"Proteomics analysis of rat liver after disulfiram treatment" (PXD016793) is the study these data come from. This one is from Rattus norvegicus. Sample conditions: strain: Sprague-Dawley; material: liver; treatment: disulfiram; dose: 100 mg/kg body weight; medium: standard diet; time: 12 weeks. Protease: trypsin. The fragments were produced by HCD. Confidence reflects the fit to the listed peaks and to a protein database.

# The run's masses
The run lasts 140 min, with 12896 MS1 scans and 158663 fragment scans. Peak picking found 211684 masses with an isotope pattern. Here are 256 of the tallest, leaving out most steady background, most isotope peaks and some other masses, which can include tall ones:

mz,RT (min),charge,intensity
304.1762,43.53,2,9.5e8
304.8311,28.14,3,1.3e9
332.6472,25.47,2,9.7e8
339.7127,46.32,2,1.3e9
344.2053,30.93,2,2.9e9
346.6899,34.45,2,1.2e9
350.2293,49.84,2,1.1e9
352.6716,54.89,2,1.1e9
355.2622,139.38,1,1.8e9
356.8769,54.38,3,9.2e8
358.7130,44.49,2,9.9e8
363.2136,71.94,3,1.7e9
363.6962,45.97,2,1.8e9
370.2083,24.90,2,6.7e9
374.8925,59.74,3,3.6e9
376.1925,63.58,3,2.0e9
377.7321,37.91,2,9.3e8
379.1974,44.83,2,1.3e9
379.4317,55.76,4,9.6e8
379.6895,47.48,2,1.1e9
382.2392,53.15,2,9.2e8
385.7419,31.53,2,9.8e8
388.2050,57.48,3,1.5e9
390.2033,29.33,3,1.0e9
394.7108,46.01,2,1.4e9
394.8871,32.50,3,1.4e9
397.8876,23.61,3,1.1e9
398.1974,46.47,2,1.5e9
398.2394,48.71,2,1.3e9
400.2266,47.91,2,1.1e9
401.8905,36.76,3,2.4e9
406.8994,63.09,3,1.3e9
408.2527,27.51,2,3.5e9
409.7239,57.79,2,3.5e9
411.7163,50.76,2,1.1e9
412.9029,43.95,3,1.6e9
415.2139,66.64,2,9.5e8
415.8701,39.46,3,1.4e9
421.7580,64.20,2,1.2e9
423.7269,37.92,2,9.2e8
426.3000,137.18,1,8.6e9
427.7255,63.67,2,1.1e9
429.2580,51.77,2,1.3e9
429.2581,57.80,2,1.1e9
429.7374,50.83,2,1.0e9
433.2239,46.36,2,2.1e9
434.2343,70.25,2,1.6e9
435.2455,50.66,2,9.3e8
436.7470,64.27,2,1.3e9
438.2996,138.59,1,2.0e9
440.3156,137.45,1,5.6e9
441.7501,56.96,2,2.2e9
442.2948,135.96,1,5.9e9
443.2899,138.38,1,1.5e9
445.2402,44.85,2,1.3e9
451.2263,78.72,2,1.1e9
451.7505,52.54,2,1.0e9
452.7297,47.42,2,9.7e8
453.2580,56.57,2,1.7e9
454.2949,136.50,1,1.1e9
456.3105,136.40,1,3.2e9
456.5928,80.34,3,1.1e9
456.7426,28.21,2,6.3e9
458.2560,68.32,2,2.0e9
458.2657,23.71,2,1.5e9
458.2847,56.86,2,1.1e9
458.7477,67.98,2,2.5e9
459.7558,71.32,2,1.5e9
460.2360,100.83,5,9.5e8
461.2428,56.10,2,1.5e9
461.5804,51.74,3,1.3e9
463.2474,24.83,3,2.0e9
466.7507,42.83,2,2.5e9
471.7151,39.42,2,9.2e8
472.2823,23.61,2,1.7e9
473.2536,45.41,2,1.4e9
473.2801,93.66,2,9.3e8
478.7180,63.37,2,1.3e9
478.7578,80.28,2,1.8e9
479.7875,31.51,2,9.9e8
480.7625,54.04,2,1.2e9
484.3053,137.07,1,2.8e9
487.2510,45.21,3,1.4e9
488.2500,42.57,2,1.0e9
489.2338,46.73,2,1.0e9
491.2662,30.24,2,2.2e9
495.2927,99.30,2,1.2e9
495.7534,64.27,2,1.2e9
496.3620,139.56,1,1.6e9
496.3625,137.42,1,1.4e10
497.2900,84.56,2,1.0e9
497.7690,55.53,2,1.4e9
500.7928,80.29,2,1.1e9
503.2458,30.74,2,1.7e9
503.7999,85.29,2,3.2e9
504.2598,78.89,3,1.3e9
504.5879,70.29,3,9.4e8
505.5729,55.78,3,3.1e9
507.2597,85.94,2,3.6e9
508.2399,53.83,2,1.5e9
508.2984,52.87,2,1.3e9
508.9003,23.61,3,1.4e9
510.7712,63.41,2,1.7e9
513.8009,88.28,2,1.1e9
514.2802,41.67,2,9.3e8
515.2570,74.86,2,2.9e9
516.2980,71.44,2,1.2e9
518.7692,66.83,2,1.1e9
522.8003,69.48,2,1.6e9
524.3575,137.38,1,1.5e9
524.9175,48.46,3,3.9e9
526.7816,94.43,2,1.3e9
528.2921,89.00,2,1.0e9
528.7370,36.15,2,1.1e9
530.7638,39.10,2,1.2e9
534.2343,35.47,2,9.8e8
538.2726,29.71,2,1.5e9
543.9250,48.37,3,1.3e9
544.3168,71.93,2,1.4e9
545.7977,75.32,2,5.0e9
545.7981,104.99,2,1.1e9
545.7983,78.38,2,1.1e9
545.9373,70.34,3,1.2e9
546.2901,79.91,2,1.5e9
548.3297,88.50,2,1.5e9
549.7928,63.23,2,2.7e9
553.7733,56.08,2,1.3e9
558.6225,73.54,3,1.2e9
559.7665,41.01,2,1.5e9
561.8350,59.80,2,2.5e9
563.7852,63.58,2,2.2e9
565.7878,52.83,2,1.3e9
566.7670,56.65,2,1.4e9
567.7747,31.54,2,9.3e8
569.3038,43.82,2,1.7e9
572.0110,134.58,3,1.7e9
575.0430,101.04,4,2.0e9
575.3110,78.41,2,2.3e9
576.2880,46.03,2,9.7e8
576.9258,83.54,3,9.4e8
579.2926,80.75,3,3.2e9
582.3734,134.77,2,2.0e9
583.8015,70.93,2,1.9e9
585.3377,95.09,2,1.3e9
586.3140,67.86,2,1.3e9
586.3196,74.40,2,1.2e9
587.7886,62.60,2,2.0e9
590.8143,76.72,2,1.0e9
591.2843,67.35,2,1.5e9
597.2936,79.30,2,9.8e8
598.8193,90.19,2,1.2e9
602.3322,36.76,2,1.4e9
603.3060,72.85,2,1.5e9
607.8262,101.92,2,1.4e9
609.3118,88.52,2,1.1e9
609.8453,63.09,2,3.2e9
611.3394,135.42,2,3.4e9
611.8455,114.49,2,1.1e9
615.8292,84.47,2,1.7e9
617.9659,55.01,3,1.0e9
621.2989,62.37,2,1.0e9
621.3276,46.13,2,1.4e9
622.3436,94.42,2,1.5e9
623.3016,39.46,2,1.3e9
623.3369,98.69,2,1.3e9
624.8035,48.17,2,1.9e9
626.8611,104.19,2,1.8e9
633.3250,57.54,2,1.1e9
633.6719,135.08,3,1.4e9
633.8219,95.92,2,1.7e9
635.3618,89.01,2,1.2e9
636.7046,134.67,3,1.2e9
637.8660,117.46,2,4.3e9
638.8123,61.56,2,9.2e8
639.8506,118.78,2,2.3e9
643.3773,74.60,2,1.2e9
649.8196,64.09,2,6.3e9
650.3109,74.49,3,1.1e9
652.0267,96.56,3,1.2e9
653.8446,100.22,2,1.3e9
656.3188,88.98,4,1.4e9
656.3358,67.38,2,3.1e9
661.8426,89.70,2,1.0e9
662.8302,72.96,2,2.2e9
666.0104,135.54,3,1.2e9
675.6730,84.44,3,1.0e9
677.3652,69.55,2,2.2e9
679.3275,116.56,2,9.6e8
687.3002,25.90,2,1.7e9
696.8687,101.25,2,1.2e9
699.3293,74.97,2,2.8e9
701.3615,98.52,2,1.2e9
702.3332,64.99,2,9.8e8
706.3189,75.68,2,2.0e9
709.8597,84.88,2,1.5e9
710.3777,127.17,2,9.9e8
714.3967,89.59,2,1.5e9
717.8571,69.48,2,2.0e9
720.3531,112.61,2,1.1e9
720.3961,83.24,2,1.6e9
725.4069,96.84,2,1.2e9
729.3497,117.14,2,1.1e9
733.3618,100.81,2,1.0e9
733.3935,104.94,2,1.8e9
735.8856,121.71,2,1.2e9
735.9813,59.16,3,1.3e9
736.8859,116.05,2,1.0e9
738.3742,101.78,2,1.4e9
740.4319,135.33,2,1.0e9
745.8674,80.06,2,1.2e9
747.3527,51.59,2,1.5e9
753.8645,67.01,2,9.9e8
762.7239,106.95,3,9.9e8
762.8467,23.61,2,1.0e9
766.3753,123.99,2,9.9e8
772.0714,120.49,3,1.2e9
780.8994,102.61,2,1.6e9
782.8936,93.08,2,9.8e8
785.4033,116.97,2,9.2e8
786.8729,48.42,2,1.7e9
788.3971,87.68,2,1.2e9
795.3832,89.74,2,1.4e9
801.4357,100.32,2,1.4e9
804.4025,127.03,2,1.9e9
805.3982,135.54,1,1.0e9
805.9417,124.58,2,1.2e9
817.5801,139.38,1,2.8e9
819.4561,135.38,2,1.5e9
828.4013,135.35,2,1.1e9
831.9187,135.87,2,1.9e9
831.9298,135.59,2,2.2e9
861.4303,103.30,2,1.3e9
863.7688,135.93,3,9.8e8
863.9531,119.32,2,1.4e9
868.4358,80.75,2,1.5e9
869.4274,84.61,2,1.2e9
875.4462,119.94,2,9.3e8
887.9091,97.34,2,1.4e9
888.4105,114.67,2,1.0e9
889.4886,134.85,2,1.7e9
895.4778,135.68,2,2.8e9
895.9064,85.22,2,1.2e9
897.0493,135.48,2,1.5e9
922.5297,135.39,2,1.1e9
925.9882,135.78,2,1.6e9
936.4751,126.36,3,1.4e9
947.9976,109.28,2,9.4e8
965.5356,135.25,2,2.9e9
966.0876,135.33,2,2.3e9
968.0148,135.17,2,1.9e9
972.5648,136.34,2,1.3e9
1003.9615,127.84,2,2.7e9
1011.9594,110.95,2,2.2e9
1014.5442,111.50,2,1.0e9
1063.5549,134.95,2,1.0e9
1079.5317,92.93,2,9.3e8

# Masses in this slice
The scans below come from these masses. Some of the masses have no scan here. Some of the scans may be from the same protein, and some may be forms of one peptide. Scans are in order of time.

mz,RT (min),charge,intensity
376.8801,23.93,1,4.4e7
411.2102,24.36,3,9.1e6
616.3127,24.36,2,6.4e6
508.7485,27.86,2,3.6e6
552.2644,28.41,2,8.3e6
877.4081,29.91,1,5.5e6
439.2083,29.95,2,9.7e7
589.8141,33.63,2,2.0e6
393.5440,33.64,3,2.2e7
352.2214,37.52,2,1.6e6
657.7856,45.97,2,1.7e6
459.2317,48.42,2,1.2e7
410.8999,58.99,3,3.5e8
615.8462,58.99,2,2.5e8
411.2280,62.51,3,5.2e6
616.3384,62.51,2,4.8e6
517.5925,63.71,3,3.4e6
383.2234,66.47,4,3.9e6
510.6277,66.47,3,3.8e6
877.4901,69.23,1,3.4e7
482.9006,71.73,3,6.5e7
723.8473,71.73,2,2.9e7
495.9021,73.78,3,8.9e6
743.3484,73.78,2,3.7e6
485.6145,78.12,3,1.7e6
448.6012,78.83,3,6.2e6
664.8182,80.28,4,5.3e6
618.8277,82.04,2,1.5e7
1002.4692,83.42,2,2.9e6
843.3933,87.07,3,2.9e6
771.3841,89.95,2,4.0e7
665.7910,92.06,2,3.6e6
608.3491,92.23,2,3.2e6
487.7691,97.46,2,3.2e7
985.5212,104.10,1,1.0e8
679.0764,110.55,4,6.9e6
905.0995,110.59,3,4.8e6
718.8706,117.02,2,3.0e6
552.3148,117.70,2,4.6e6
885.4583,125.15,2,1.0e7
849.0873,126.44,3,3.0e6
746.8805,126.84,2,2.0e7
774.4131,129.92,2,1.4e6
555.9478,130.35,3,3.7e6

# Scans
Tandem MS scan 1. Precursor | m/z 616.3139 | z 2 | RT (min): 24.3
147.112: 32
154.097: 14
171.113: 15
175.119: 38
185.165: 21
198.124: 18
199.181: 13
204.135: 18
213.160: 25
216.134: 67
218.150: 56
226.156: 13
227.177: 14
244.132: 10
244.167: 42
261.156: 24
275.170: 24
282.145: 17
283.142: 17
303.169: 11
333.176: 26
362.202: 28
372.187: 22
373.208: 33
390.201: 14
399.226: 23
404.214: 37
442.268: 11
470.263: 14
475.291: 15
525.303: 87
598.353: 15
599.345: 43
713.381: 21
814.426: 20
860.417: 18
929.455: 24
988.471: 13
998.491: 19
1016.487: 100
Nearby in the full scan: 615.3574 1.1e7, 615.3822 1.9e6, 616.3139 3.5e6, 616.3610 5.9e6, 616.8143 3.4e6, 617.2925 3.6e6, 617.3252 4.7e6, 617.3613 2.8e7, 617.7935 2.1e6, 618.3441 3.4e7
Proposed sequence: SKSDTSTPPSPK
Confidence in the match: 99%
Next best: none found
Peak identities: y1+ 147.11; y2+ 244.17; y5+ 525.30; y7+ 713.38; y8+ 814.43; y9+ 929.46; y10+ 1016.49; b2+ 216.13; b3+ 303.17; b10+ 988.47; y2-H2O+ 226.16; y10-H2O+ 998.49; b2-H2O+ 198.12; a3+ 275.17; internal PPS 282.15

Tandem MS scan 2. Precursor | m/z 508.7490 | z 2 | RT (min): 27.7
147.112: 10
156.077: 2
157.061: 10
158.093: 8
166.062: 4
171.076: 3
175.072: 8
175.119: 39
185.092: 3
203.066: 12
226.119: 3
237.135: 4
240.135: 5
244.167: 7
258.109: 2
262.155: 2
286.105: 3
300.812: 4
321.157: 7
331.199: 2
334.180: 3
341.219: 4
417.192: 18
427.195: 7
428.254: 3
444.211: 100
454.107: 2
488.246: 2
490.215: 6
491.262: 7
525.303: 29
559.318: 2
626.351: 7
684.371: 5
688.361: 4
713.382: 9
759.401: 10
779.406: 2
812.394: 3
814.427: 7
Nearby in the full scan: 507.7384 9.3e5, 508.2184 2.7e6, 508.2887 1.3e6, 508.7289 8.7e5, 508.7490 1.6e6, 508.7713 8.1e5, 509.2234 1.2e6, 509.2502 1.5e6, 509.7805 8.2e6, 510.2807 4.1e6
Against scan 1, the neutral mass is about 215.13 Da lighter. Shared peaks include that scan's y1+, y2+, y5+, y7+ and y8+.
Proposed sequence: SDTSTPPSPK
Confidence in the match: 99%
Next best: none found
Peak identities: y1+ 147.11; y2+ 244.17; y3+ 331.20; y4+ 428.25; y5+ 525.30; y6+ 626.35; y7+ 713.38; y8+ 814.43; b2+ 203.07; b3-H2O+ 286.11; a2+ 175.07

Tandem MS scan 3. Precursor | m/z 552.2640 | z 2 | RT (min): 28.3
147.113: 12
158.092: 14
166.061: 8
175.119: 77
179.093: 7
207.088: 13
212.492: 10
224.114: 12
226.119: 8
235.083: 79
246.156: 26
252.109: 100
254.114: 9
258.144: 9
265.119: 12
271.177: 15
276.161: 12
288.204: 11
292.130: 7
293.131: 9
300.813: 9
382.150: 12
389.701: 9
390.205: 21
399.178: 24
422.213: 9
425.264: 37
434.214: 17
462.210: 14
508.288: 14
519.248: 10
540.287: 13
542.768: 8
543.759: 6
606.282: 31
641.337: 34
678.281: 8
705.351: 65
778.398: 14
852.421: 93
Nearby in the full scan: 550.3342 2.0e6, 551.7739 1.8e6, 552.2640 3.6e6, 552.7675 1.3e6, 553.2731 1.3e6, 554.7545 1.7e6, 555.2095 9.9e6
Proposed sequence: NHFVSEAGSR
Confidence in the match: 99%
Next best: none found
Peak identities: y1+ 175.12; y4+ 390.21; y5+ 519.25; y6+ 606.28; y7+ 705.35; y8+ 852.42; b2+ 252.11; b3+ 399.18; y1-NH3+ 158.09; b2-NH3+ 235.08; b3-NH3+ 382.15; a2+ 224.11; precursor-NH3++ 543.76

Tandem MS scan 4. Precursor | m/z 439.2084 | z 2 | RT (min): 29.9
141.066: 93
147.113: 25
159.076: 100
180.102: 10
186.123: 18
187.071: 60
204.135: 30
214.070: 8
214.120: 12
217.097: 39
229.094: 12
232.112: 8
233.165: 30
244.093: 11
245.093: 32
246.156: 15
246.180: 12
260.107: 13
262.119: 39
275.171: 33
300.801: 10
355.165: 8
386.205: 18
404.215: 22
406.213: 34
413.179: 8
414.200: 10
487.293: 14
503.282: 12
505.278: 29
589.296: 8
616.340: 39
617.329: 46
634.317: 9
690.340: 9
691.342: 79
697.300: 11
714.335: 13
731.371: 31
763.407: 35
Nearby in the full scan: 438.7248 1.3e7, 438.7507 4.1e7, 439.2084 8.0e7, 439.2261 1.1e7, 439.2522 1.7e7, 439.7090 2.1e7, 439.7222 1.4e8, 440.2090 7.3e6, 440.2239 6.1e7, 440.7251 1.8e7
Proposed sequence: GEGEVC[Carbamidomethyl]VK
Confidence in the match: 99%
Next best: none found
Peak identities: y1+ 147.11; y2+ 246.18; y3+ 406.21; y4+ 505.28; y5+ 634.32; y6+ 691.34; b2+ 187.07; b3+ 244.09; a2+ 159.08
Likely co-fragmented peptide: FNNVEAGK, charge 2, m/z 439.72; its peaks: y2+ 204.14; b2+ 262.12; y3+ 275.17; y4+ 404.22; y5+ 503.28; y7+ 731.37

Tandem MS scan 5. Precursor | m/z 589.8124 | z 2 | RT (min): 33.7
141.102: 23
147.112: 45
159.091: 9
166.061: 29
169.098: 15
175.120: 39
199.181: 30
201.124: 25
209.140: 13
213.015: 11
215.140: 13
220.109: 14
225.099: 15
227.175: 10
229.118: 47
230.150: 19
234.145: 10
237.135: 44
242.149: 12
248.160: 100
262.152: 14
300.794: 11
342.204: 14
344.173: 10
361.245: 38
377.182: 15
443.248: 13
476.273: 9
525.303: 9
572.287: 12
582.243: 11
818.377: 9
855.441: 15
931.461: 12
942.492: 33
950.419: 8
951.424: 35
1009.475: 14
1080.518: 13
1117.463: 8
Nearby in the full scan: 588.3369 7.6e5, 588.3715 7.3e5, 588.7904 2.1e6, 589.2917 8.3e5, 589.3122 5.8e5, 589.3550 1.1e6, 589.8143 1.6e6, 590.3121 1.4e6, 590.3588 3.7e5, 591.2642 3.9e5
Proposed sequence: VHSHEIDLTK
Confidence in the match: 99%
Next best: none found
Peak identities: y1+ 147.11; y2+ 248.16; y3+ 361.25; y4+ 476.27; y8+ 942.49; b2+ 237.14; b7+ 818.38; b8+ 931.46; y2-H2O+ 230.15; a2+ 209.14; internal ID-CO 201.12; internal LT 215.14; internal HS 225.10; internal ID 229.12; internal IDL 342.20; internal IDLT 443.25

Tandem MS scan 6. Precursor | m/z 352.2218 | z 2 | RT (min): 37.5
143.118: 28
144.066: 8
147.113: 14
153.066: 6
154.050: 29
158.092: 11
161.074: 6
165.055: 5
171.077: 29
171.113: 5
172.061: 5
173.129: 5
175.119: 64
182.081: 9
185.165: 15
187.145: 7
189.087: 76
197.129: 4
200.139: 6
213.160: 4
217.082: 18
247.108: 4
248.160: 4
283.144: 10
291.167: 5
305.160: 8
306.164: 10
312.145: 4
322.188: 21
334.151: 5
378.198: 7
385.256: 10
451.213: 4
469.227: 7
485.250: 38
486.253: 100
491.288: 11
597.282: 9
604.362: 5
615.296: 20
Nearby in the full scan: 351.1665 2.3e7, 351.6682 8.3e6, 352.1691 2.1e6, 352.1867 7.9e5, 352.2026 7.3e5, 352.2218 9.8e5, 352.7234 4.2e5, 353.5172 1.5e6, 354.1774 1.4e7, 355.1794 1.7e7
Proposed sequence: VLISSGK
Confidence in the match: 85%
Next best: VLLSSGK [5%]
Peak identities under the best match: y1+ 147.11; y3+ 291.17; y4+ 378.20; y6+ 604.36; b2+ 213.16; a2+ 185.17

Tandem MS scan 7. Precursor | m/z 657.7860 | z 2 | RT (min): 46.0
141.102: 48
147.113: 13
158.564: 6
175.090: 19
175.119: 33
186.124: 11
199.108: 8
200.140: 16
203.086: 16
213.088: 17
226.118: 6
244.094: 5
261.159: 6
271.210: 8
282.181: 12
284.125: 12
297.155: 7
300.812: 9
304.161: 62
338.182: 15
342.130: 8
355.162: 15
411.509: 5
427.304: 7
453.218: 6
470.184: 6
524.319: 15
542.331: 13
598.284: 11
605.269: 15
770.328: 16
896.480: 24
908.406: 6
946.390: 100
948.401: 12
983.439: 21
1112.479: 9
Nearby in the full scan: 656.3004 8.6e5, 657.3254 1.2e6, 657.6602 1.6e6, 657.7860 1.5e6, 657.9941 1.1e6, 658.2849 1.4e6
Proposed sequence: MAEGGVTSEDYR
Confidence in the match: 90%
Next best: none found
Peak identities: y1+ 175.12; y2+ 338.18; y6+ 770.33; y9+ 983.44; y10+ 1112.48; b2+ 203.09; y8-H2O+ 908.41; a2+ 175.09; internal EGG 244.09

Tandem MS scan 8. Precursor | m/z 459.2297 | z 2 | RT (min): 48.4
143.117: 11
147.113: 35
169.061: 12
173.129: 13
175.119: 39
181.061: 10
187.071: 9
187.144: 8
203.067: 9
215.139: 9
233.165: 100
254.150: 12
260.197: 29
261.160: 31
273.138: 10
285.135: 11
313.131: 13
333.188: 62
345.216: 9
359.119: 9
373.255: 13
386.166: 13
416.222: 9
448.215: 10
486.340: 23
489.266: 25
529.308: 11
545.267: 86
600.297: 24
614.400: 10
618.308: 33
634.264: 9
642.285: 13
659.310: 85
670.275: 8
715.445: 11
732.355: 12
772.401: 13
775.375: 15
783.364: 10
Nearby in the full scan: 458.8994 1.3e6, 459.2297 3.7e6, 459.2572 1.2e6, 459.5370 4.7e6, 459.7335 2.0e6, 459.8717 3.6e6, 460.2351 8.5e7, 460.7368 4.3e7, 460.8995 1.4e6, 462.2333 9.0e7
Proposed sequence: EGLENDLK
Confidence in the match: 85%
Next best: none of these [15%]
Peak identities: y1+ 147.11; y2+ 260.20; y4+ 489.27; y5+ 618.31; b2+ 187.07; y5-H2O+ 600.30; b2-H2O+ 169.06

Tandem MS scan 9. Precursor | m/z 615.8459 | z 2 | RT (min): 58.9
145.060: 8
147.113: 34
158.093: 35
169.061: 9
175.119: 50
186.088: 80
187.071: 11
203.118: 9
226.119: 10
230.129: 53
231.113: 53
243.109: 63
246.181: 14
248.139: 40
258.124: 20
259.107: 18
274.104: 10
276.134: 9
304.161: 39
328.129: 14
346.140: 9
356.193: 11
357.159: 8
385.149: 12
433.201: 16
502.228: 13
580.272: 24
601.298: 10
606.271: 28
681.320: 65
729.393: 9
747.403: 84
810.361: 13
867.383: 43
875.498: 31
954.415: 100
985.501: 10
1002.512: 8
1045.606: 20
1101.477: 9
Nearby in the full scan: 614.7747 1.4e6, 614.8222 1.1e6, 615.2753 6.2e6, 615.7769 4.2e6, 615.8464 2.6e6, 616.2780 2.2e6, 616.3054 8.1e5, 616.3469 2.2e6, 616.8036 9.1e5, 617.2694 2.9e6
Proposed sequence: NAGLKPFEQVK
Confidence in the match: 99%
Next best: none found
Peak identities: y1+ 147.11; y2+ 246.18; y6+ 747.40; y7+ 875.50; y9+ 1045.61; b2+ 186.09; b3+ 243.11; b4+ 356.19; b9+ 985.50; y6-H2O+ 729.39; b2-NH3+ 169.06; a2+ 158.09; internal PFEQ 502.23; internal PFEQV 601.30

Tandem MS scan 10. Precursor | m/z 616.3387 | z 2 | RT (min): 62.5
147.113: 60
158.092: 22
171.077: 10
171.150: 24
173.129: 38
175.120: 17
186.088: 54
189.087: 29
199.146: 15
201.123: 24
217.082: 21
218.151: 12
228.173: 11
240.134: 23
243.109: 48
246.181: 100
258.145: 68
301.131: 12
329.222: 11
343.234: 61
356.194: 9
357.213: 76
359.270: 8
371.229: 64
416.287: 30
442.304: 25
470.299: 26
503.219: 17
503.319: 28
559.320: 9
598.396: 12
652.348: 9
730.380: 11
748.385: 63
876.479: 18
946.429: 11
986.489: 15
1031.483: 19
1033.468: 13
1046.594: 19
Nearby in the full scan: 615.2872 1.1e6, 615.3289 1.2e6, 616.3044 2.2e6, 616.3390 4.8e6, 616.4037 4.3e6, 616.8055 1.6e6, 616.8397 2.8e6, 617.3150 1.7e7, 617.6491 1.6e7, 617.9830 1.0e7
Compared with scan 9, the neutral mass is about 0.99 Da heavier. Shared peaks include that scan's b2+, b3+, b4+, y1+ and y2+. Shifted by that mass: scan 9's b9+ to 986.49, y6+ to 748.39, y7+ to 876.48, y9+ to 1046.59.
Proposed sequence: NAGLKPFEQ[Deamidated]VK
Confidence in the match: 95%
Next best: none found
Peak identities: y1+ 147.11; y2+ 246.18; y6+ 748.39; y7+ 876.48; y9+ 1046.59; y10++ 559.32; b2+ 186.09; b3+ 243.11; b4+ 356.19; b9+ 986.49; y2-H2O+ 228.17; y3-H2O+ 357.21; y6-H2O+ 730.38; a2+ 158.09

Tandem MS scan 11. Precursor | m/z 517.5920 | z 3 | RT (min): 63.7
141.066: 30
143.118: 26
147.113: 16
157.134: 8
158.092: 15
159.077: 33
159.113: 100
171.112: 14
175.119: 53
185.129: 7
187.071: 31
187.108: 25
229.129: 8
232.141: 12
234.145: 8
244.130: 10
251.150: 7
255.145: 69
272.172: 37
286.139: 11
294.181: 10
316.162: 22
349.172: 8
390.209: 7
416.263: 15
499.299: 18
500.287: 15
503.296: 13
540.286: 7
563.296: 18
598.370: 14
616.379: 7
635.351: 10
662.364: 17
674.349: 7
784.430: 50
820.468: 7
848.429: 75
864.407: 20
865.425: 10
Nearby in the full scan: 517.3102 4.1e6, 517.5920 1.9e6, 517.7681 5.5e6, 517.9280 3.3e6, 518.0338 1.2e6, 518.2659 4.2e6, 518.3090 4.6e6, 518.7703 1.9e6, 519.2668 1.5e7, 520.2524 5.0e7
Proposed sequence: GEGEVC[Carbamidomethyl]VK[Carbamidomethyl]GANVFK
Confidence in the match: 35%
Next best: none of these [65%]
Peak identities: y1+ 147.11; y2+ 294.18; y6+ 635.35; y7+ 820.47; y9++ 540.29; b2+ 187.07; a2+ 159.08

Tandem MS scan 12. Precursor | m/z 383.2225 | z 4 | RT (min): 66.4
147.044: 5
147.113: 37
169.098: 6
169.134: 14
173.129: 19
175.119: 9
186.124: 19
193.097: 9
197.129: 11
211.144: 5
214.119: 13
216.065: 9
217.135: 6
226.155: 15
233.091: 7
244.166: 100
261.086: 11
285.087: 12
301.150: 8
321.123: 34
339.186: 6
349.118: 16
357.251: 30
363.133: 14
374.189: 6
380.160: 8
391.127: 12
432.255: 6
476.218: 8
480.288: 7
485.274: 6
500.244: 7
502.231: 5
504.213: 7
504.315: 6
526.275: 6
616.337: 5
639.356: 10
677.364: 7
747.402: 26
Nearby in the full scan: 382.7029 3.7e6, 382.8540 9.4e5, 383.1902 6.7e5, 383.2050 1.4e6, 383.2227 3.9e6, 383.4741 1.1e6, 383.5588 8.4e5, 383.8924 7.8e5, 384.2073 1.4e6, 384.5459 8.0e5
Proposed sequence: LGKN[Deamidated]AGLKPFEQVK
Confidence in the match: 45%
Next best: none of these [55%]
Peak identities: y1+ 147.11; y6+ 747.40; y11++ 616.34; b5+ 485.27; b9-NH3++ 432.26

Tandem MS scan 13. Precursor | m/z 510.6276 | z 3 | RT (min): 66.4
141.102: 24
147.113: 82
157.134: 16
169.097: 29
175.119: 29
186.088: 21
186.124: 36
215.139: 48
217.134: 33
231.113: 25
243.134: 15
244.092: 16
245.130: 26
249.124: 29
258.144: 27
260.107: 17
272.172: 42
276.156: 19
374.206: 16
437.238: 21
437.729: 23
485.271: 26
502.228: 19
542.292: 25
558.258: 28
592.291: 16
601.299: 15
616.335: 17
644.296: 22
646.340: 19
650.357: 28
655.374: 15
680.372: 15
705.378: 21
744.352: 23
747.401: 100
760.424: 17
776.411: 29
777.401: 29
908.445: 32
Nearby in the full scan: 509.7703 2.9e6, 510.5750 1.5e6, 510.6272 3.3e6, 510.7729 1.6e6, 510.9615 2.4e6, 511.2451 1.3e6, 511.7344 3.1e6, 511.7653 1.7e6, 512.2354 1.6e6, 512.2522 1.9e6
Compared with scan 9, the neutral mass is about 299.18 Da heavier. Shared peaks include that scan's y1+ and y6+. Moved by the same mass: scan 9's b2+ to 485.27 (b5+ here), b3+ to 542.29 (b6+ here), b4+ to 655.37 (b7+ here).
Proposed sequence: LGKN[Deamidated]AGLKPFEQVK
Confidence in the match: 95%
Next best: none found
Peak identities: y1+ 147.11; y5+ 650.36; y6+ 747.40; y6++ 374.21; y11++ 616.34; b5+ 485.27; b6+ 542.29; b7+ 655.37; b3-H2O++ 141.10; internal N[Deamidated]AG 244.09; internal PFEQ 502.23; internal PFEQV 601.30

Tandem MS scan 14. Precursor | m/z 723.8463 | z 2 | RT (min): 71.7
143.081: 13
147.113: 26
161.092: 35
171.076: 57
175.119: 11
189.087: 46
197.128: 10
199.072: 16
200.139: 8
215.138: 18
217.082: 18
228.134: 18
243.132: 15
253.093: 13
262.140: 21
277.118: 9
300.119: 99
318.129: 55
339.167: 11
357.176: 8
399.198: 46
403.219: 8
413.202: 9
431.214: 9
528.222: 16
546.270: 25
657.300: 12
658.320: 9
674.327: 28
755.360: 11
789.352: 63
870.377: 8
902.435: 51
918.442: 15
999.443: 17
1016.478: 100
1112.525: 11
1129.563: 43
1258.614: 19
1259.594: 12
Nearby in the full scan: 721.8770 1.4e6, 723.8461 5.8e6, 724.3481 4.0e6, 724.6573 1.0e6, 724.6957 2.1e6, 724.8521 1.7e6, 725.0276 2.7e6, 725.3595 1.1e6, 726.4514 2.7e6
Proposed sequence: TSELNLDQFHDK
Confidence in the match: 99%
Next best: none found
Peak identities: y1+ 147.11; y2+ 262.14; y3+ 399.20; y4+ 546.27; y5+ 674.33; y6+ 789.35; y7+ 902.44; y8+ 1016.48; y9+ 1129.56; y10+ 1258.61; b2+ 189.09; b3+ 318.13; b4+ 431.21; y5-NH3+ 657.30; y8-NH3+ 999.44; b2-H2O+ 171.08; b3-H2O+ 300.12; b4-H2O+ 413.20; b7-H2O+ 755.36; a2+ 161.09; a4+ 403.22; internal SE-H2O 199.07; internal LN-CO 200.14; internal EL-CO 215.14; internal SE 217.08; internal LN 228.13; internal EL 243.13; internal HD 253.09; internal ELN-H2O 339.17; internal ELN 357.18; internal DQFH 528.22

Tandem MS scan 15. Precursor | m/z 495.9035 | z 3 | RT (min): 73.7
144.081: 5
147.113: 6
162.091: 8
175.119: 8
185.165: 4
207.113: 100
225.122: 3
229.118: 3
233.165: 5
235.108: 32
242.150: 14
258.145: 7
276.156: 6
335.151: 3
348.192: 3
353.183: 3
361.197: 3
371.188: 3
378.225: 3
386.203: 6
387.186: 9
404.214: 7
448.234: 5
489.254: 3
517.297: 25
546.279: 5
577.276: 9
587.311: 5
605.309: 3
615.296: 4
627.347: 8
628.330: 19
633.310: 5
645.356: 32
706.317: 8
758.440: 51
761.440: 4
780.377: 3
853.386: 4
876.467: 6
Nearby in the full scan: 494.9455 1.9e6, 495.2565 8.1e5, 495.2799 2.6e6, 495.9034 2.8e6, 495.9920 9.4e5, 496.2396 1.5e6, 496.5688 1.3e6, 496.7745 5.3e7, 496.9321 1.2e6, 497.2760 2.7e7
Proposed sequence: RGFQGSFEELC[Carbamidomethyl]R
Confidence in the match: 90%
Next best: none found
Peak identities: y1+ 175.12; y2+ 335.15; y3+ 448.23; y4+ 577.28; y5+ 706.32; y6+ 853.39; b3+ 361.20; b4+ 489.25; b5+ 546.28; b6+ 633.31; b7+ 780.38; b6-H2O+ 615.30
Likely co-fragmented peptide: SFIQLQEK, charge 2, m/z 496.77; its peaks: y1+ 147.11; b2+ 235.11; y2+ 276.16; b3+ 348.19; y3+ 404.21; y4+ 517.30; y5+ 645.36; y6+ 758.44

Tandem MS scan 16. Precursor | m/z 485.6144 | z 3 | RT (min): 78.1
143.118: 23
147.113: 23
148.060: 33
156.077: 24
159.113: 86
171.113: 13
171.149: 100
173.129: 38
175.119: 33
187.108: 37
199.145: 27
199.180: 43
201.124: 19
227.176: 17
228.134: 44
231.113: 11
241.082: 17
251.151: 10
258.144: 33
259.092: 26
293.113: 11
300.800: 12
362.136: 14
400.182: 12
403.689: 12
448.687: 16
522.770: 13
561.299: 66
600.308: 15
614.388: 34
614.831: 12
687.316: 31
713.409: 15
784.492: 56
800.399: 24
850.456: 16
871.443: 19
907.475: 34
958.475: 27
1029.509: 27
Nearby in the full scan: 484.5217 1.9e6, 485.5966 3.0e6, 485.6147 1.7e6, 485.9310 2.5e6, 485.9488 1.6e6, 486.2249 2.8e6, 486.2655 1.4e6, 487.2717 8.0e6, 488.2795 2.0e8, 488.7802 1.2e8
Proposed sequence: LLLAHGHLYYVR
Confidence in the match: 99%
Next best: none found
Peak identities: y1+ 175.12; y4+ 600.31; y6+ 850.46; y7+ 907.48; y8++ 522.77; y10++ 614.83; b2+ 227.18; a2+ 199.18

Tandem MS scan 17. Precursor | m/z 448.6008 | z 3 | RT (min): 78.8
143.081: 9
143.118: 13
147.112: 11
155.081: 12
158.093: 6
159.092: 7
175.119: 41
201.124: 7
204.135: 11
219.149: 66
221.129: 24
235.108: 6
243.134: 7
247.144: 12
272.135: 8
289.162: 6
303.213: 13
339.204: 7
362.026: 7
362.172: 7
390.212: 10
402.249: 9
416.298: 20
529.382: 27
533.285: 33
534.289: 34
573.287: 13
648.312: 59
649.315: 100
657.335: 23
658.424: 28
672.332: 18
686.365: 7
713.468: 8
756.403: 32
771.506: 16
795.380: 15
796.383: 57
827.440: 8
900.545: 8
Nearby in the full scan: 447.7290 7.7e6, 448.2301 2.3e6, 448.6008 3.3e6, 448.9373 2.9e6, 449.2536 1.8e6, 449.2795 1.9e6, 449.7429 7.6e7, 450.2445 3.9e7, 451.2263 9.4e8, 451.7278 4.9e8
Proposed sequence: KSDLEIELLKR
Confidence in the match: 99%
Next best: none found
Peak identities: y1+ 175.12; y2+ 303.21; y3+ 416.30; y4+ 529.38; y5+ 658.42; y6+ 771.51; y7+ 900.55; b5+ 573.29; b6+ 686.37; y1-NH3+ 158.09
Likely co-fragmented peptide: VFDMLNR, charge 2, m/z 447.73; its peaks: b2+ 247.14; y2+ 289.16; b3+ 362.17; y3+ 402.25; y4+ 533.29; y5+ 648.31; y6+ 795.38

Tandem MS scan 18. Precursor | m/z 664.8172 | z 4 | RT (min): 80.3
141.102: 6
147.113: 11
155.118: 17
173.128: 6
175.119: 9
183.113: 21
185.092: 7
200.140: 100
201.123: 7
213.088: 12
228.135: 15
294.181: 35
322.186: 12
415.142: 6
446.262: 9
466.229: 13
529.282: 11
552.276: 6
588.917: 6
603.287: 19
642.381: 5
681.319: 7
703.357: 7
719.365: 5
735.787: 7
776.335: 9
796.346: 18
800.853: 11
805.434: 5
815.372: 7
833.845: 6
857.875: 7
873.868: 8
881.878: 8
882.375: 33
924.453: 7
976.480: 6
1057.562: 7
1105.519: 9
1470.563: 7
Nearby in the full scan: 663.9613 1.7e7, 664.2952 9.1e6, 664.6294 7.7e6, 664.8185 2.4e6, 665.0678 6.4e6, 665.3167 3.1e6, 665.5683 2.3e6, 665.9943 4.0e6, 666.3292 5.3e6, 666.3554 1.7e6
Proposed sequence: KLTALDYHNPTGFNC[Carbamidomethyl]KDETEFR
Confidence in the match: 90%
Next best: none found
Peak identities: y1+ 175.12; y2+ 322.19; y4+ 552.28; y5+ 681.32; y6+ 796.35; y13++ 800.85; y14++ 857.88; b6+ 642.38

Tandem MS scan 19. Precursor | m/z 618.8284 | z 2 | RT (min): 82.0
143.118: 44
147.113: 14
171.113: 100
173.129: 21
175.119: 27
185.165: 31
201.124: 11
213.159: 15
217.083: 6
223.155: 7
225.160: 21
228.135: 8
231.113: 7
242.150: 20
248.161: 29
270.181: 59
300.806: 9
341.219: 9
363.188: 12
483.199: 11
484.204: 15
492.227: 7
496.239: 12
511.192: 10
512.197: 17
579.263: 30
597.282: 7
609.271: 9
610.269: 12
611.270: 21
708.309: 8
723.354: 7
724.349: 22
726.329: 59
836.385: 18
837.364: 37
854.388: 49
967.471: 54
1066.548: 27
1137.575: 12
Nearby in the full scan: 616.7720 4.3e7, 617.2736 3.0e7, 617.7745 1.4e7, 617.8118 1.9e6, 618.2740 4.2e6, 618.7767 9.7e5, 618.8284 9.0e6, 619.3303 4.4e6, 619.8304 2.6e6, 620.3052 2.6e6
Proposed sequence: VAVIQFSEDTK
Confidence in the match: 99%
Next best: none found
Peak identities: y1+ 147.11; y2+ 248.16; y3+ 363.19; y4+ 492.23; y5+ 579.26; y6+ 726.33; y7+ 854.39; y8+ 967.47; y9+ 1066.55; y10+ 1137.58; b2+ 171.11; b3+ 270.18; y7-H2O+ 836.39; y7-NH3+ 837.36; a2+ 143.12; internal VI-CO 185.17; internal VI 213.16; internal SE 217.08; internal IQ 242.15; internal VIQ 341.22

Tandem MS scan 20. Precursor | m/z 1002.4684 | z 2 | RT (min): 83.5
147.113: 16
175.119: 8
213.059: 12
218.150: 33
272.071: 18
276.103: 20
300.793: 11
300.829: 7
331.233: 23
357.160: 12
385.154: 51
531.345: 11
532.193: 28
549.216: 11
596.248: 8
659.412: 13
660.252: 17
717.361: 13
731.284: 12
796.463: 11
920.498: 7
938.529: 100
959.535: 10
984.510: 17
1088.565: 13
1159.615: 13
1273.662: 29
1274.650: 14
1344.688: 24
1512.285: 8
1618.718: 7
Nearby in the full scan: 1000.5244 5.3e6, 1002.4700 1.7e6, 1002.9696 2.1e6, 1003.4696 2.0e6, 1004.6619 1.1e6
Proposed sequence: [Gln->pyro-Glu]-QC[Carbamidomethyl]IM[Oxidation]QANAEYHQSILAK
Confidence in the match: 99%
Next best: none found
Peak identities: y1+ 147.11; y2+ 218.15; y3+ 331.23; y5+ 531.35; y6+ 659.41; y7+ 796.46; y8+ 959.54; y9+ 1088.57; y10+ 1159.62; y11+ 1273.66; y12+ 1344.69; b2+ 272.07; b3+ 385.15; b4+ 532.19; b5+ 660.25; b6+ 731.28; b5-CH4SO+ 596.25; a3+ 357.16; internal M[Oxidation]Q 276.10; internal C[Carbamidomethyl]IM[Oxidation]Q 549.22

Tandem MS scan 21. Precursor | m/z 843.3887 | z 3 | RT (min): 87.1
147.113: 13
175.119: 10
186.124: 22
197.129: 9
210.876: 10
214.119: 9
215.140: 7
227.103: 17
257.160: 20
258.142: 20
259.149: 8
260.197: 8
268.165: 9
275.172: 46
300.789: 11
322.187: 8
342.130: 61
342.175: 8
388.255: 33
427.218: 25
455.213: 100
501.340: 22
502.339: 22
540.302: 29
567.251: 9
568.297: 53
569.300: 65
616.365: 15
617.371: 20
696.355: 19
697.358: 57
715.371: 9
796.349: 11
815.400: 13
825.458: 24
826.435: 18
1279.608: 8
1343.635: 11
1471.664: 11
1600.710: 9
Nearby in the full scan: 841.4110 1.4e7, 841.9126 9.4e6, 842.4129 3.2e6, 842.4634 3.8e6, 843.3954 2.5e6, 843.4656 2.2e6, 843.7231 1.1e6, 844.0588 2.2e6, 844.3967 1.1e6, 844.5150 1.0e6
Relative to scan 18, this peptide measures about 128.10 Da lighter. Recurring here: that scan's y1+, y2+ and y6+.
Proposed sequence: LTALDYHNPTGFNC[Carbamidomethyl]KDETEFR
Confidence in the match: 90%
Next best: none found
Peak identities: y1+ 175.12; y2+ 322.19; y6+ 796.35; y13+ 1600.71; b2+ 215.14; b2-H2O+ 197.13; b3-H2O+ 268.17

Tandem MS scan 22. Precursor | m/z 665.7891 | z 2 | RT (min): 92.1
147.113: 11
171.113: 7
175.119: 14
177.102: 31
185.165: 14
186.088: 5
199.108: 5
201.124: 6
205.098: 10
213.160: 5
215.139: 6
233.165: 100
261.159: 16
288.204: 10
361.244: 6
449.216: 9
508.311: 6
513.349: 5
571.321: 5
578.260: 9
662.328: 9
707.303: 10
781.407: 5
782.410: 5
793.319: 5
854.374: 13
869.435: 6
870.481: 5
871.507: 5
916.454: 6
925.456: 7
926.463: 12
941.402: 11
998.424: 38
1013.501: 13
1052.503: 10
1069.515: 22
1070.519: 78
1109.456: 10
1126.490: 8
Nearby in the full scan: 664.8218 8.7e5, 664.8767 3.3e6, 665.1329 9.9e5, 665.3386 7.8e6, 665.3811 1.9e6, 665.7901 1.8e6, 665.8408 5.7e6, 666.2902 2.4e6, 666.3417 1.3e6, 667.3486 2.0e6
Proposed sequence: no reliable match

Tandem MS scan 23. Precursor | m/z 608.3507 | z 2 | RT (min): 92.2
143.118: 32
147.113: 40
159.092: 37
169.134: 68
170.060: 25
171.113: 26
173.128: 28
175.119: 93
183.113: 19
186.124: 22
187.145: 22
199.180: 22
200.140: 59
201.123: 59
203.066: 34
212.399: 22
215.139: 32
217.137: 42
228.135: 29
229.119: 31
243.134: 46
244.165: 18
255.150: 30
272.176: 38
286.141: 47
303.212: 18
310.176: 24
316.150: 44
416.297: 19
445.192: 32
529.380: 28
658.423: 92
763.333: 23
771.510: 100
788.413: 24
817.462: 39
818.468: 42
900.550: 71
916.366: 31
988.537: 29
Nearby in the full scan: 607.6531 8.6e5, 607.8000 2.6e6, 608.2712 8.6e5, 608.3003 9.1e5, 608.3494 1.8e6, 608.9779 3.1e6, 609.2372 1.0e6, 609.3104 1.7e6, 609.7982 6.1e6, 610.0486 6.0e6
Against scan 17, the neutral mass is about 128.09 Da lighter. Recurring here: that scan's y1+, y2+, y3+, y4+, y5+, y6+ and y7+. Shifted by that mass: scan 17's b5+ to 445.19 (b4+ here).
Proposed sequence: SDLEIELLKR
Confidence in the match: 99%
Next best: none found
Peak identities: y1+ 175.12; y2+ 303.21; y3+ 416.30; y4+ 529.38; y5+ 658.42; y6+ 771.51; y7+ 900.55; b2+ 203.07; b3+ 316.15; b4+ 445.19

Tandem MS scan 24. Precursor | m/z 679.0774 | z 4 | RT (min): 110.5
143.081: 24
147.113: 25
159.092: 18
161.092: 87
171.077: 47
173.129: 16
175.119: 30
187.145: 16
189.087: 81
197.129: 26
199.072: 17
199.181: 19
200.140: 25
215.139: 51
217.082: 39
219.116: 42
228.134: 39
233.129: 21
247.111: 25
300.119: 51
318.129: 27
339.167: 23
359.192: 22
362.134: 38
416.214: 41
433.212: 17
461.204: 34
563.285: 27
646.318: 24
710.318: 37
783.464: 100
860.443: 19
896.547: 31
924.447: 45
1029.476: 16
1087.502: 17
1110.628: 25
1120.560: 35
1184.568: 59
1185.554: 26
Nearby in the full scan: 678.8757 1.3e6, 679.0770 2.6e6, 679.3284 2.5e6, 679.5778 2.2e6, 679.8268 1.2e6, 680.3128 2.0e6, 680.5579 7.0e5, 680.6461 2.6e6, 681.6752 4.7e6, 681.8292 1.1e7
Compared with scan 14, the neutral mass is about 1266.60 Da heavier. Shared peaks include scan 14's b2+, b3+ and y1+.
Proposed sequence: TSELNLDQFHDKTPYTIM[Oxidation]FGPDK
Confidence in the match: 99%
Next best: none found
Peak identities: y1+ 147.11; y3+ 359.19; y4+ 416.21; y5+ 563.29; y6+ 710.32; y8+ 924.45; y9+ 1087.50; y10+ 1184.57; b2+ 189.09; b3+ 318.13; b10+ 1185.55; y6-CH4SO+ 646.32; b2-H2O+ 171.08; b3-H2O+ 300.12; a2+ 161.09; internal TI-CO 187.15; internal TI-H2O 197.13; internal SE-H2O 199.07; internal LN-CO 200.14; internal TI 215.14; internal SE 217.08; internal LN 228.13

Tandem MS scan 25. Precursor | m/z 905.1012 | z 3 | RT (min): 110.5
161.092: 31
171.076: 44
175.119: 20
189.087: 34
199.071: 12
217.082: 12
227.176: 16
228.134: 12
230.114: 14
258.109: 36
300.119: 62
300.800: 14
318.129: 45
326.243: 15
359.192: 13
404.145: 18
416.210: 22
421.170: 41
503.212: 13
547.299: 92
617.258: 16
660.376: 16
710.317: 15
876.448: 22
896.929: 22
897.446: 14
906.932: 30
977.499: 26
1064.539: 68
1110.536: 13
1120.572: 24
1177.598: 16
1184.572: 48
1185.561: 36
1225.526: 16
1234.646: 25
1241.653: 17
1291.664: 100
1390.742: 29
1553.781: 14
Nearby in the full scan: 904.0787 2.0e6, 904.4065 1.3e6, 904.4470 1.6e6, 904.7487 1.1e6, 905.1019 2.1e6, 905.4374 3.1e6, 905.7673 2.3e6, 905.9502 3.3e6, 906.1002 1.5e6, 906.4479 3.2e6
Same neutral mass as scan 24, at another charge and at about the same time. Recurring here: that scan's b2+, b3+, b10+, y3+, y4+, y6+ and y10+.
Proposed sequence: TSELNLDQFHDKTPYTIM[Oxidation]FGPDK
Confidence in the match: 90%
Next best: none found
Peak identities: y3+ 359.19; y4+ 416.21; y6+ 710.32; y10+ 1184.57; y15++ 906.93; b2+ 189.09; b3+ 318.13; b10+ 1185.56; y10-CH4SO+ 1120.57; b2-H2O+ 171.08; b3-H2O+ 300.12; a2+ 161.09

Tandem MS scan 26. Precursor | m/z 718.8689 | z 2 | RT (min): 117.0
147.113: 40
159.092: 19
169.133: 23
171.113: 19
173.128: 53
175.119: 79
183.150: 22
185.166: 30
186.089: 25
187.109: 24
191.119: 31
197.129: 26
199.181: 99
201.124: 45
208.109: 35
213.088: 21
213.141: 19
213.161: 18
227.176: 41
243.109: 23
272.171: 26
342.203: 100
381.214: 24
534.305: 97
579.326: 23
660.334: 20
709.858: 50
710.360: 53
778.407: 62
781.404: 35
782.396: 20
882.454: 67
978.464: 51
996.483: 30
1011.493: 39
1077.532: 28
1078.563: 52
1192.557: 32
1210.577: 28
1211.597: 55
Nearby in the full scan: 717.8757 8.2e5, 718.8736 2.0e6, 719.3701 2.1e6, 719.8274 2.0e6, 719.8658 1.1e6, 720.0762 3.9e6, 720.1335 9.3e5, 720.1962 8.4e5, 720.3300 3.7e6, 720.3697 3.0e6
Proposed sequence: QPSLETAMSFVAR
Confidence in the match: 90%
Next best: none found
Peak identities: y1+ 175.12; y5+ 579.33; y6+ 710.36; y7+ 781.40; y8+ 882.45; y9+ 1011.49; y11+ 1211.60; b2-H2O+ 208.11; precursor-H2O++ 709.86

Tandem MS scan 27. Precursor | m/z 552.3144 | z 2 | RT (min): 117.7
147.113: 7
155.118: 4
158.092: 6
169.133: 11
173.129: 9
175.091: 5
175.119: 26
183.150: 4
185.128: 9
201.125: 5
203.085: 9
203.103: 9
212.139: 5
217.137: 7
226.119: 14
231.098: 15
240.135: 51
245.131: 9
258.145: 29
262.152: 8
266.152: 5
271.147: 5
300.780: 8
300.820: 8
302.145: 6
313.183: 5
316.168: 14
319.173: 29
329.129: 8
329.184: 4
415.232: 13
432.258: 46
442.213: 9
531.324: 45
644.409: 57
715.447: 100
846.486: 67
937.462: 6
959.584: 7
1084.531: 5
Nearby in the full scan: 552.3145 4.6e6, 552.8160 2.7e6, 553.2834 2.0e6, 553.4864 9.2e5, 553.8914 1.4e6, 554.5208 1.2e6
Proposed sequence: GSIMALVIGSR
Confidence in the match: 99%
Next best: none found
Peak identities: y1+ 175.12; y2+ 262.15; y3+ 319.17; y4+ 432.26; y5+ 531.32; y6+ 644.41; y7+ 715.45; y8+ 846.49; b3+ 258.15; y1-NH3+ 158.09; y3-NH3+ 302.15; y4-NH3+ 415.23; b3-H2O+ 240.14; b5-H2O+ 442.21; internal SI-CO 173.13; internal MA-CO 175.09; internal AL 185.13; internal SI 201.13; internal MA 203.09; internal IM-CO 217.14; internal IM 245.13; internal IMA 316.17

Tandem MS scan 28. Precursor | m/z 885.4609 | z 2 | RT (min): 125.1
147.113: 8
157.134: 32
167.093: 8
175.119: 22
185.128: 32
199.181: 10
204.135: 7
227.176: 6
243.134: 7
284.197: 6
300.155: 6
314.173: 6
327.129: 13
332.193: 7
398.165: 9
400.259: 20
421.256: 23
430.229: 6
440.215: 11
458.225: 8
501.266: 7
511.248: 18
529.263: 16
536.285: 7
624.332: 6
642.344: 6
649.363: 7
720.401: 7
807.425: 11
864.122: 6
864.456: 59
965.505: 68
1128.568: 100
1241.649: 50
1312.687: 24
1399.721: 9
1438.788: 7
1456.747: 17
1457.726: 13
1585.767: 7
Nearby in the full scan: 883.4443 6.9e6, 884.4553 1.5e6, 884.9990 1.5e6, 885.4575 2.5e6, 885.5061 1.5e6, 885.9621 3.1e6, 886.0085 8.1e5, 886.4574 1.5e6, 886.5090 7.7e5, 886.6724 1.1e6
Proposed sequence: ALEGSALYTGSALDFVR
Confidence in the match: 99%
Next best: none found
Peak identities: y1+ 175.12; y3+ 421.26; y4+ 536.29; y5+ 649.36; y6+ 720.40; y7+ 807.43; y8+ 864.46; y9+ 965.51; y10+ 1128.57; y11+ 1241.65; y12+ 1312.69; y13+ 1399.72; y14+ 1456.75; y15+ 1585.77; b2+ 185.13; b3+ 314.17; b5+ 458.23; b6+ 529.26; b7+ 642.34; b5-H2O+ 440.22; b6-H2O+ 511.25; b7-H2O+ 624.33; a2+ 157.13; a5+ 430.23; a6+ 501.27; internal LE 243.13; internal LEG 300.16

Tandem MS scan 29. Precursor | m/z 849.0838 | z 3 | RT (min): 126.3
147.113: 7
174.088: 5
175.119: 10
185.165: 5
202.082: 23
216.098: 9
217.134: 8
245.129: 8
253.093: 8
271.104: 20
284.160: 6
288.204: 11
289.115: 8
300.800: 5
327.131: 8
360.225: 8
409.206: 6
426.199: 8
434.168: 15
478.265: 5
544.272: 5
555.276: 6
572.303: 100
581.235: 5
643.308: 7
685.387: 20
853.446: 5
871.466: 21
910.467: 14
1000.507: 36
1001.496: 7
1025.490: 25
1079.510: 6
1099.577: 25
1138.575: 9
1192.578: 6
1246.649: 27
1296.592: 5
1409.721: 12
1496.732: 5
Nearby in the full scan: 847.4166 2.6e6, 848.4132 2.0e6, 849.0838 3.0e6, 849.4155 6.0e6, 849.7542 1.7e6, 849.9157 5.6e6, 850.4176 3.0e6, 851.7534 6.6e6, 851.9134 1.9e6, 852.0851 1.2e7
Proposed sequence: YKGTTQEVDGLSQIDGPLAYFDK
Confidence in the match: 90%
Next best: none found
Peak identities: y1+ 147.11; y3+ 409.21; y5+ 643.31; y7+ 853.45; y8+ 910.47; y9+ 1025.49; y10+ 1138.58; b10+ 1079.51; b11+ 1192.58

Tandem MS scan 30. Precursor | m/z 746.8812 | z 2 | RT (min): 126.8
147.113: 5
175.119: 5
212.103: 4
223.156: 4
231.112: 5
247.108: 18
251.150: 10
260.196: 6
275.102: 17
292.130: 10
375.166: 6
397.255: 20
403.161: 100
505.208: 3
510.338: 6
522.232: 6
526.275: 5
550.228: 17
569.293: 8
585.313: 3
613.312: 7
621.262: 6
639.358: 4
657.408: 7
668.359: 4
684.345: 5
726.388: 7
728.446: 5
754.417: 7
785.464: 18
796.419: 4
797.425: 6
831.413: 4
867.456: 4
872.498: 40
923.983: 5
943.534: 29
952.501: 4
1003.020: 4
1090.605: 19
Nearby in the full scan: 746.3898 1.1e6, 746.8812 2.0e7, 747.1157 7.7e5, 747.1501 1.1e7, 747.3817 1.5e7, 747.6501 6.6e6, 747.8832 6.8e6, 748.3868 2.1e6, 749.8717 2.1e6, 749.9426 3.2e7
Proposed sequence: [Gln->pyro-Glu]-QYQFASGAFLHIK
Confidence in the match: 99%
Next best: none found
Peak identities: y1+ 147.11; y2+ 260.20; y3+ 397.26; y4+ 510.34; y5+ 657.41; y6+ 728.45; y7+ 785.46; y8+ 872.50; y9+ 943.53; y10+ 1090.61; b2+ 275.10; b3+ 403.16; b4+ 550.23; b5+ 621.26; a2+ 247.11; a3+ 375.17; a4+ 522.23; internal LH-CO 223.16; internal LH 251.15; internal YQ 292.13

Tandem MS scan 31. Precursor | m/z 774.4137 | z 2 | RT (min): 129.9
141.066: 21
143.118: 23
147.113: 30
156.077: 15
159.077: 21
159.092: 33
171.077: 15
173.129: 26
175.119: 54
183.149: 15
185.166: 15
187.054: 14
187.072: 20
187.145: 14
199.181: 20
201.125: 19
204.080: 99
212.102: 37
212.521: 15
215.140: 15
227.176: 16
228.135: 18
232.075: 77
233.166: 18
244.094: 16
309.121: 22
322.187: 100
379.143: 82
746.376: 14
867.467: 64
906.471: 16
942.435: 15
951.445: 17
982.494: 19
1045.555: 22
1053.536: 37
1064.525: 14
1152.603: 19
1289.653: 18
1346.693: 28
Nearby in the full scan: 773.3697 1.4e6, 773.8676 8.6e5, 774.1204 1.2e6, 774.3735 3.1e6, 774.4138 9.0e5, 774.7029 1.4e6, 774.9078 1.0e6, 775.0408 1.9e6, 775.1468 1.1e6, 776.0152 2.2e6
Proposed sequence: NPNLELPM[Oxidation]LLSYK
Confidence in the match: 90%
Next best: none found
Peak identities: y1+ 147.11; y7+ 867.47; b2+ 212.10; b3-NH3+ 309.12
Likely co-fragmented peptide: C[Carbamidomethyl]AFMGSLAHGHVADFLVADFR, charge 3, m/z 774.37; its peaks: y1+ 175.12; b2+ 232.08; y2+ 322.19; b3+ 379.14; y8+ 982.49; y9+ 1053.54; y10+ 1152.60; y12+ 1346.69

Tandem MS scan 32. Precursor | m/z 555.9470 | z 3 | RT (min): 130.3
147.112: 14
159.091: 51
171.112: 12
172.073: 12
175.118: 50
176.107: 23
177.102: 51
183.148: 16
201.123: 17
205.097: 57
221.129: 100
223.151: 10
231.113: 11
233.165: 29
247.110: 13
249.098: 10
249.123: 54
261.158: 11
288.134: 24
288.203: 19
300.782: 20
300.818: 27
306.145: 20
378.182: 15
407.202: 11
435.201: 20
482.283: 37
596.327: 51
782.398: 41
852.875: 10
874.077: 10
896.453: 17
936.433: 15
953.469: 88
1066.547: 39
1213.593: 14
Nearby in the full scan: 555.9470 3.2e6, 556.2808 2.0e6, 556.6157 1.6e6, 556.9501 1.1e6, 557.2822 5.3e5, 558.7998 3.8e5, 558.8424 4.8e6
Proposed sequence: FGFTFLGNWNGHIR
Confidence in the match: 98%
Next best: none found
Peak identities: y1+ 175.12; y2+ 288.20; y4+ 482.28; y5+ 596.33; y6+ 782.40; y7+ 896.45; y8+ 953.47; y9+ 1066.55; b2+ 205.10; b4-H2O+ 435.20; a2+ 177.10; internal LG 171.11; internal GN 172.07; internal FT-CO 221.13; internal FT-H2O 231.11; internal FL-CO 233.17; internal FT 249.12; internal FL 261.16; internal GFT-H2O 288.13; internal GFT 306.15; immonium W 159.09

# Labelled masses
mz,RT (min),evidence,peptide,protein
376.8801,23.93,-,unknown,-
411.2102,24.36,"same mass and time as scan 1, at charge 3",SKSDTSTPPSPK,Canx
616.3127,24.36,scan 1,SKSDTSTPPSPK,Canx
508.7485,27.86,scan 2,SDTSTPPSPK,Canx
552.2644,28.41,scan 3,NHFVSEAGSR,Col6a3
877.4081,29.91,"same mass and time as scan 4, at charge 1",GEGEVC[Carbamidomethyl]VK,Acsl1
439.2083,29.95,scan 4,GEGEVC[Carbamidomethyl]VK,Acsl1
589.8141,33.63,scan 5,VHSHEIDLTK,Atp11c
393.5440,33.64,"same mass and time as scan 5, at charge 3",VHSHEIDLTK,Atp11c
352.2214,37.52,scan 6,VLISSGK,Col6a3
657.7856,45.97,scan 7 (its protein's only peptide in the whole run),MAEGGVTSEDYR,Atxn3 (rests on one peptide)
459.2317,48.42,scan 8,EGLENDLK,Pdcd6ip
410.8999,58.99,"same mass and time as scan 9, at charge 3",NAGLKPFEQVK,Acsl1
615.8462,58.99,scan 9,NAGLKPFEQVK,Acsl1
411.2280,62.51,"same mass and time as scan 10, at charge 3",NAGLKPFEQ[Deamidated]VK,Acsl1
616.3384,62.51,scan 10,NAGLKPFEQ[Deamidated]VK,Acsl1
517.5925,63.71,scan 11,GEGEVC[Carbamidomethyl]VK[Carbamidomethyl]GANVFK (only a guess),"Acsl1, if the peptide is right"
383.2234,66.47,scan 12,LGKN[Deamidated]AGLKPFEQVK (only a guess),"Acsl1, if the peptide is right"
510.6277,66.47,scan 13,LGKN[Deamidated]AGLKPFEQVK,Acsl1
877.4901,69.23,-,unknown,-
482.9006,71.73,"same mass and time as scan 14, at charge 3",TSELNLDQFHDK,Canx
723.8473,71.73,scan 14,TSELNLDQFHDK,Canx
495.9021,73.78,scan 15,RGFQGSFEELC[Carbamidomethyl]R,Acsl1
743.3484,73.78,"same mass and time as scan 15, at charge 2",RGFQGSFEELC[Carbamidomethyl]R,Acsl1
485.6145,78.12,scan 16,LLLAHGHLYYVR,Atp11c
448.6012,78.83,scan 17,KSDLEIELLKR,Fam107b
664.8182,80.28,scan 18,KLTALDYHNPTGFNC[Carbamidomethyl]KDETEFR,Rtraf
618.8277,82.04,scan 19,VAVIQFSEDTK,Col6a3
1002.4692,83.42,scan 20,[Gln->pyro-Glu]-QC[Carbamidomethyl]IM[Oxidation]QANAEYHQSILAK,Pdcd6ip
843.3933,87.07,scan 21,LTALDYHNPTGFNC[Carbamidomethyl]KDETEFR,Rtraf
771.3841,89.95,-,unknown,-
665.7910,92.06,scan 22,unknown,-
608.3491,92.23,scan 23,SDLEIELLKR,Fam107b
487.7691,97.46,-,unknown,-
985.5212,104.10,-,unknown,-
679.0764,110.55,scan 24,TSELNLDQFHDKTPYTIM[Oxidation]FGPDK,Canx
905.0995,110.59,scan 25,TSELNLDQFHDKTPYTIM[Oxidation]FGPDK,Canx
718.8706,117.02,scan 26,QPSLETAMSFVAR,Col6a3
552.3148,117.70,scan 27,GSIMALVIGSR,Col6a3
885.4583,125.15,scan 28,ALEGSALYTGSALDFVR,Col6a3
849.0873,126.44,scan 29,YKGTTQEVDGLSQIDGPLAYFDK,Atp11c
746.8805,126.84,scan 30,[Gln->pyro-Glu]-QYQFASGAFLHIK,Pdcd6ip
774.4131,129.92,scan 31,NPNLELPM[Oxidation]LLSYK,Atp11c
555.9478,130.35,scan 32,FGFTFLGNWNGHIR,Atp11c

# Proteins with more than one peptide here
- Scans 1, 2, 14, 24 and 25: 4 peptides of Calnexin (Canx, P35565). These scans cover residues 47-58 and 172-194 of its 591 residues.
- Scans 3, 6, 19, 26, 27 and 28: 6 peptides of Collagen type VI alpha 3 chain (Col6a3, A0ABK0LI99). These scans cover residues 517-533, 575-585, 1069-1079, 1139-1145, 1526-1535 and 2281-2293 of its 3116 residues.
- Scans 4, 9, 10, 13 and 15: 4 peptides of Long-chain-fatty-acid--CoA ligase 1 (Acsl1, P18163). These scans cover residues 505-512, 616-627 and 642-655 of its 699 residues. Scans 11 and 12 may belong here too.
- Scans 5, 16, 29, 31 and 32: 5 peptides of Phospholipid-transporting ATPase (Atp11c, A0A8I5ZV31). These scans cover residues 431-453, 508-521, 573-582, 858-869 and 1119-1131 of its 1138 residues.
- Scans 8, 20 and 30: 3 peptides of Programmed cell death 6-interacting protein (Pdcd6ip, Q9QZA2). These scans cover residues 152-164, 254-270 and 572-579 of its 873 residues.
- Scans 17 and 23: 2 peptides of Protein FAM107B (Fam107b, Q5U4F3). These scans cover residues 77-87 of its 131 residues.
- Scans 18 and 21: 2 peptides of RNA transcription, translation and transport factor protein (Rtraf, A0A8I6GBA2). These scans cover residues 5-26 of its 221 residues.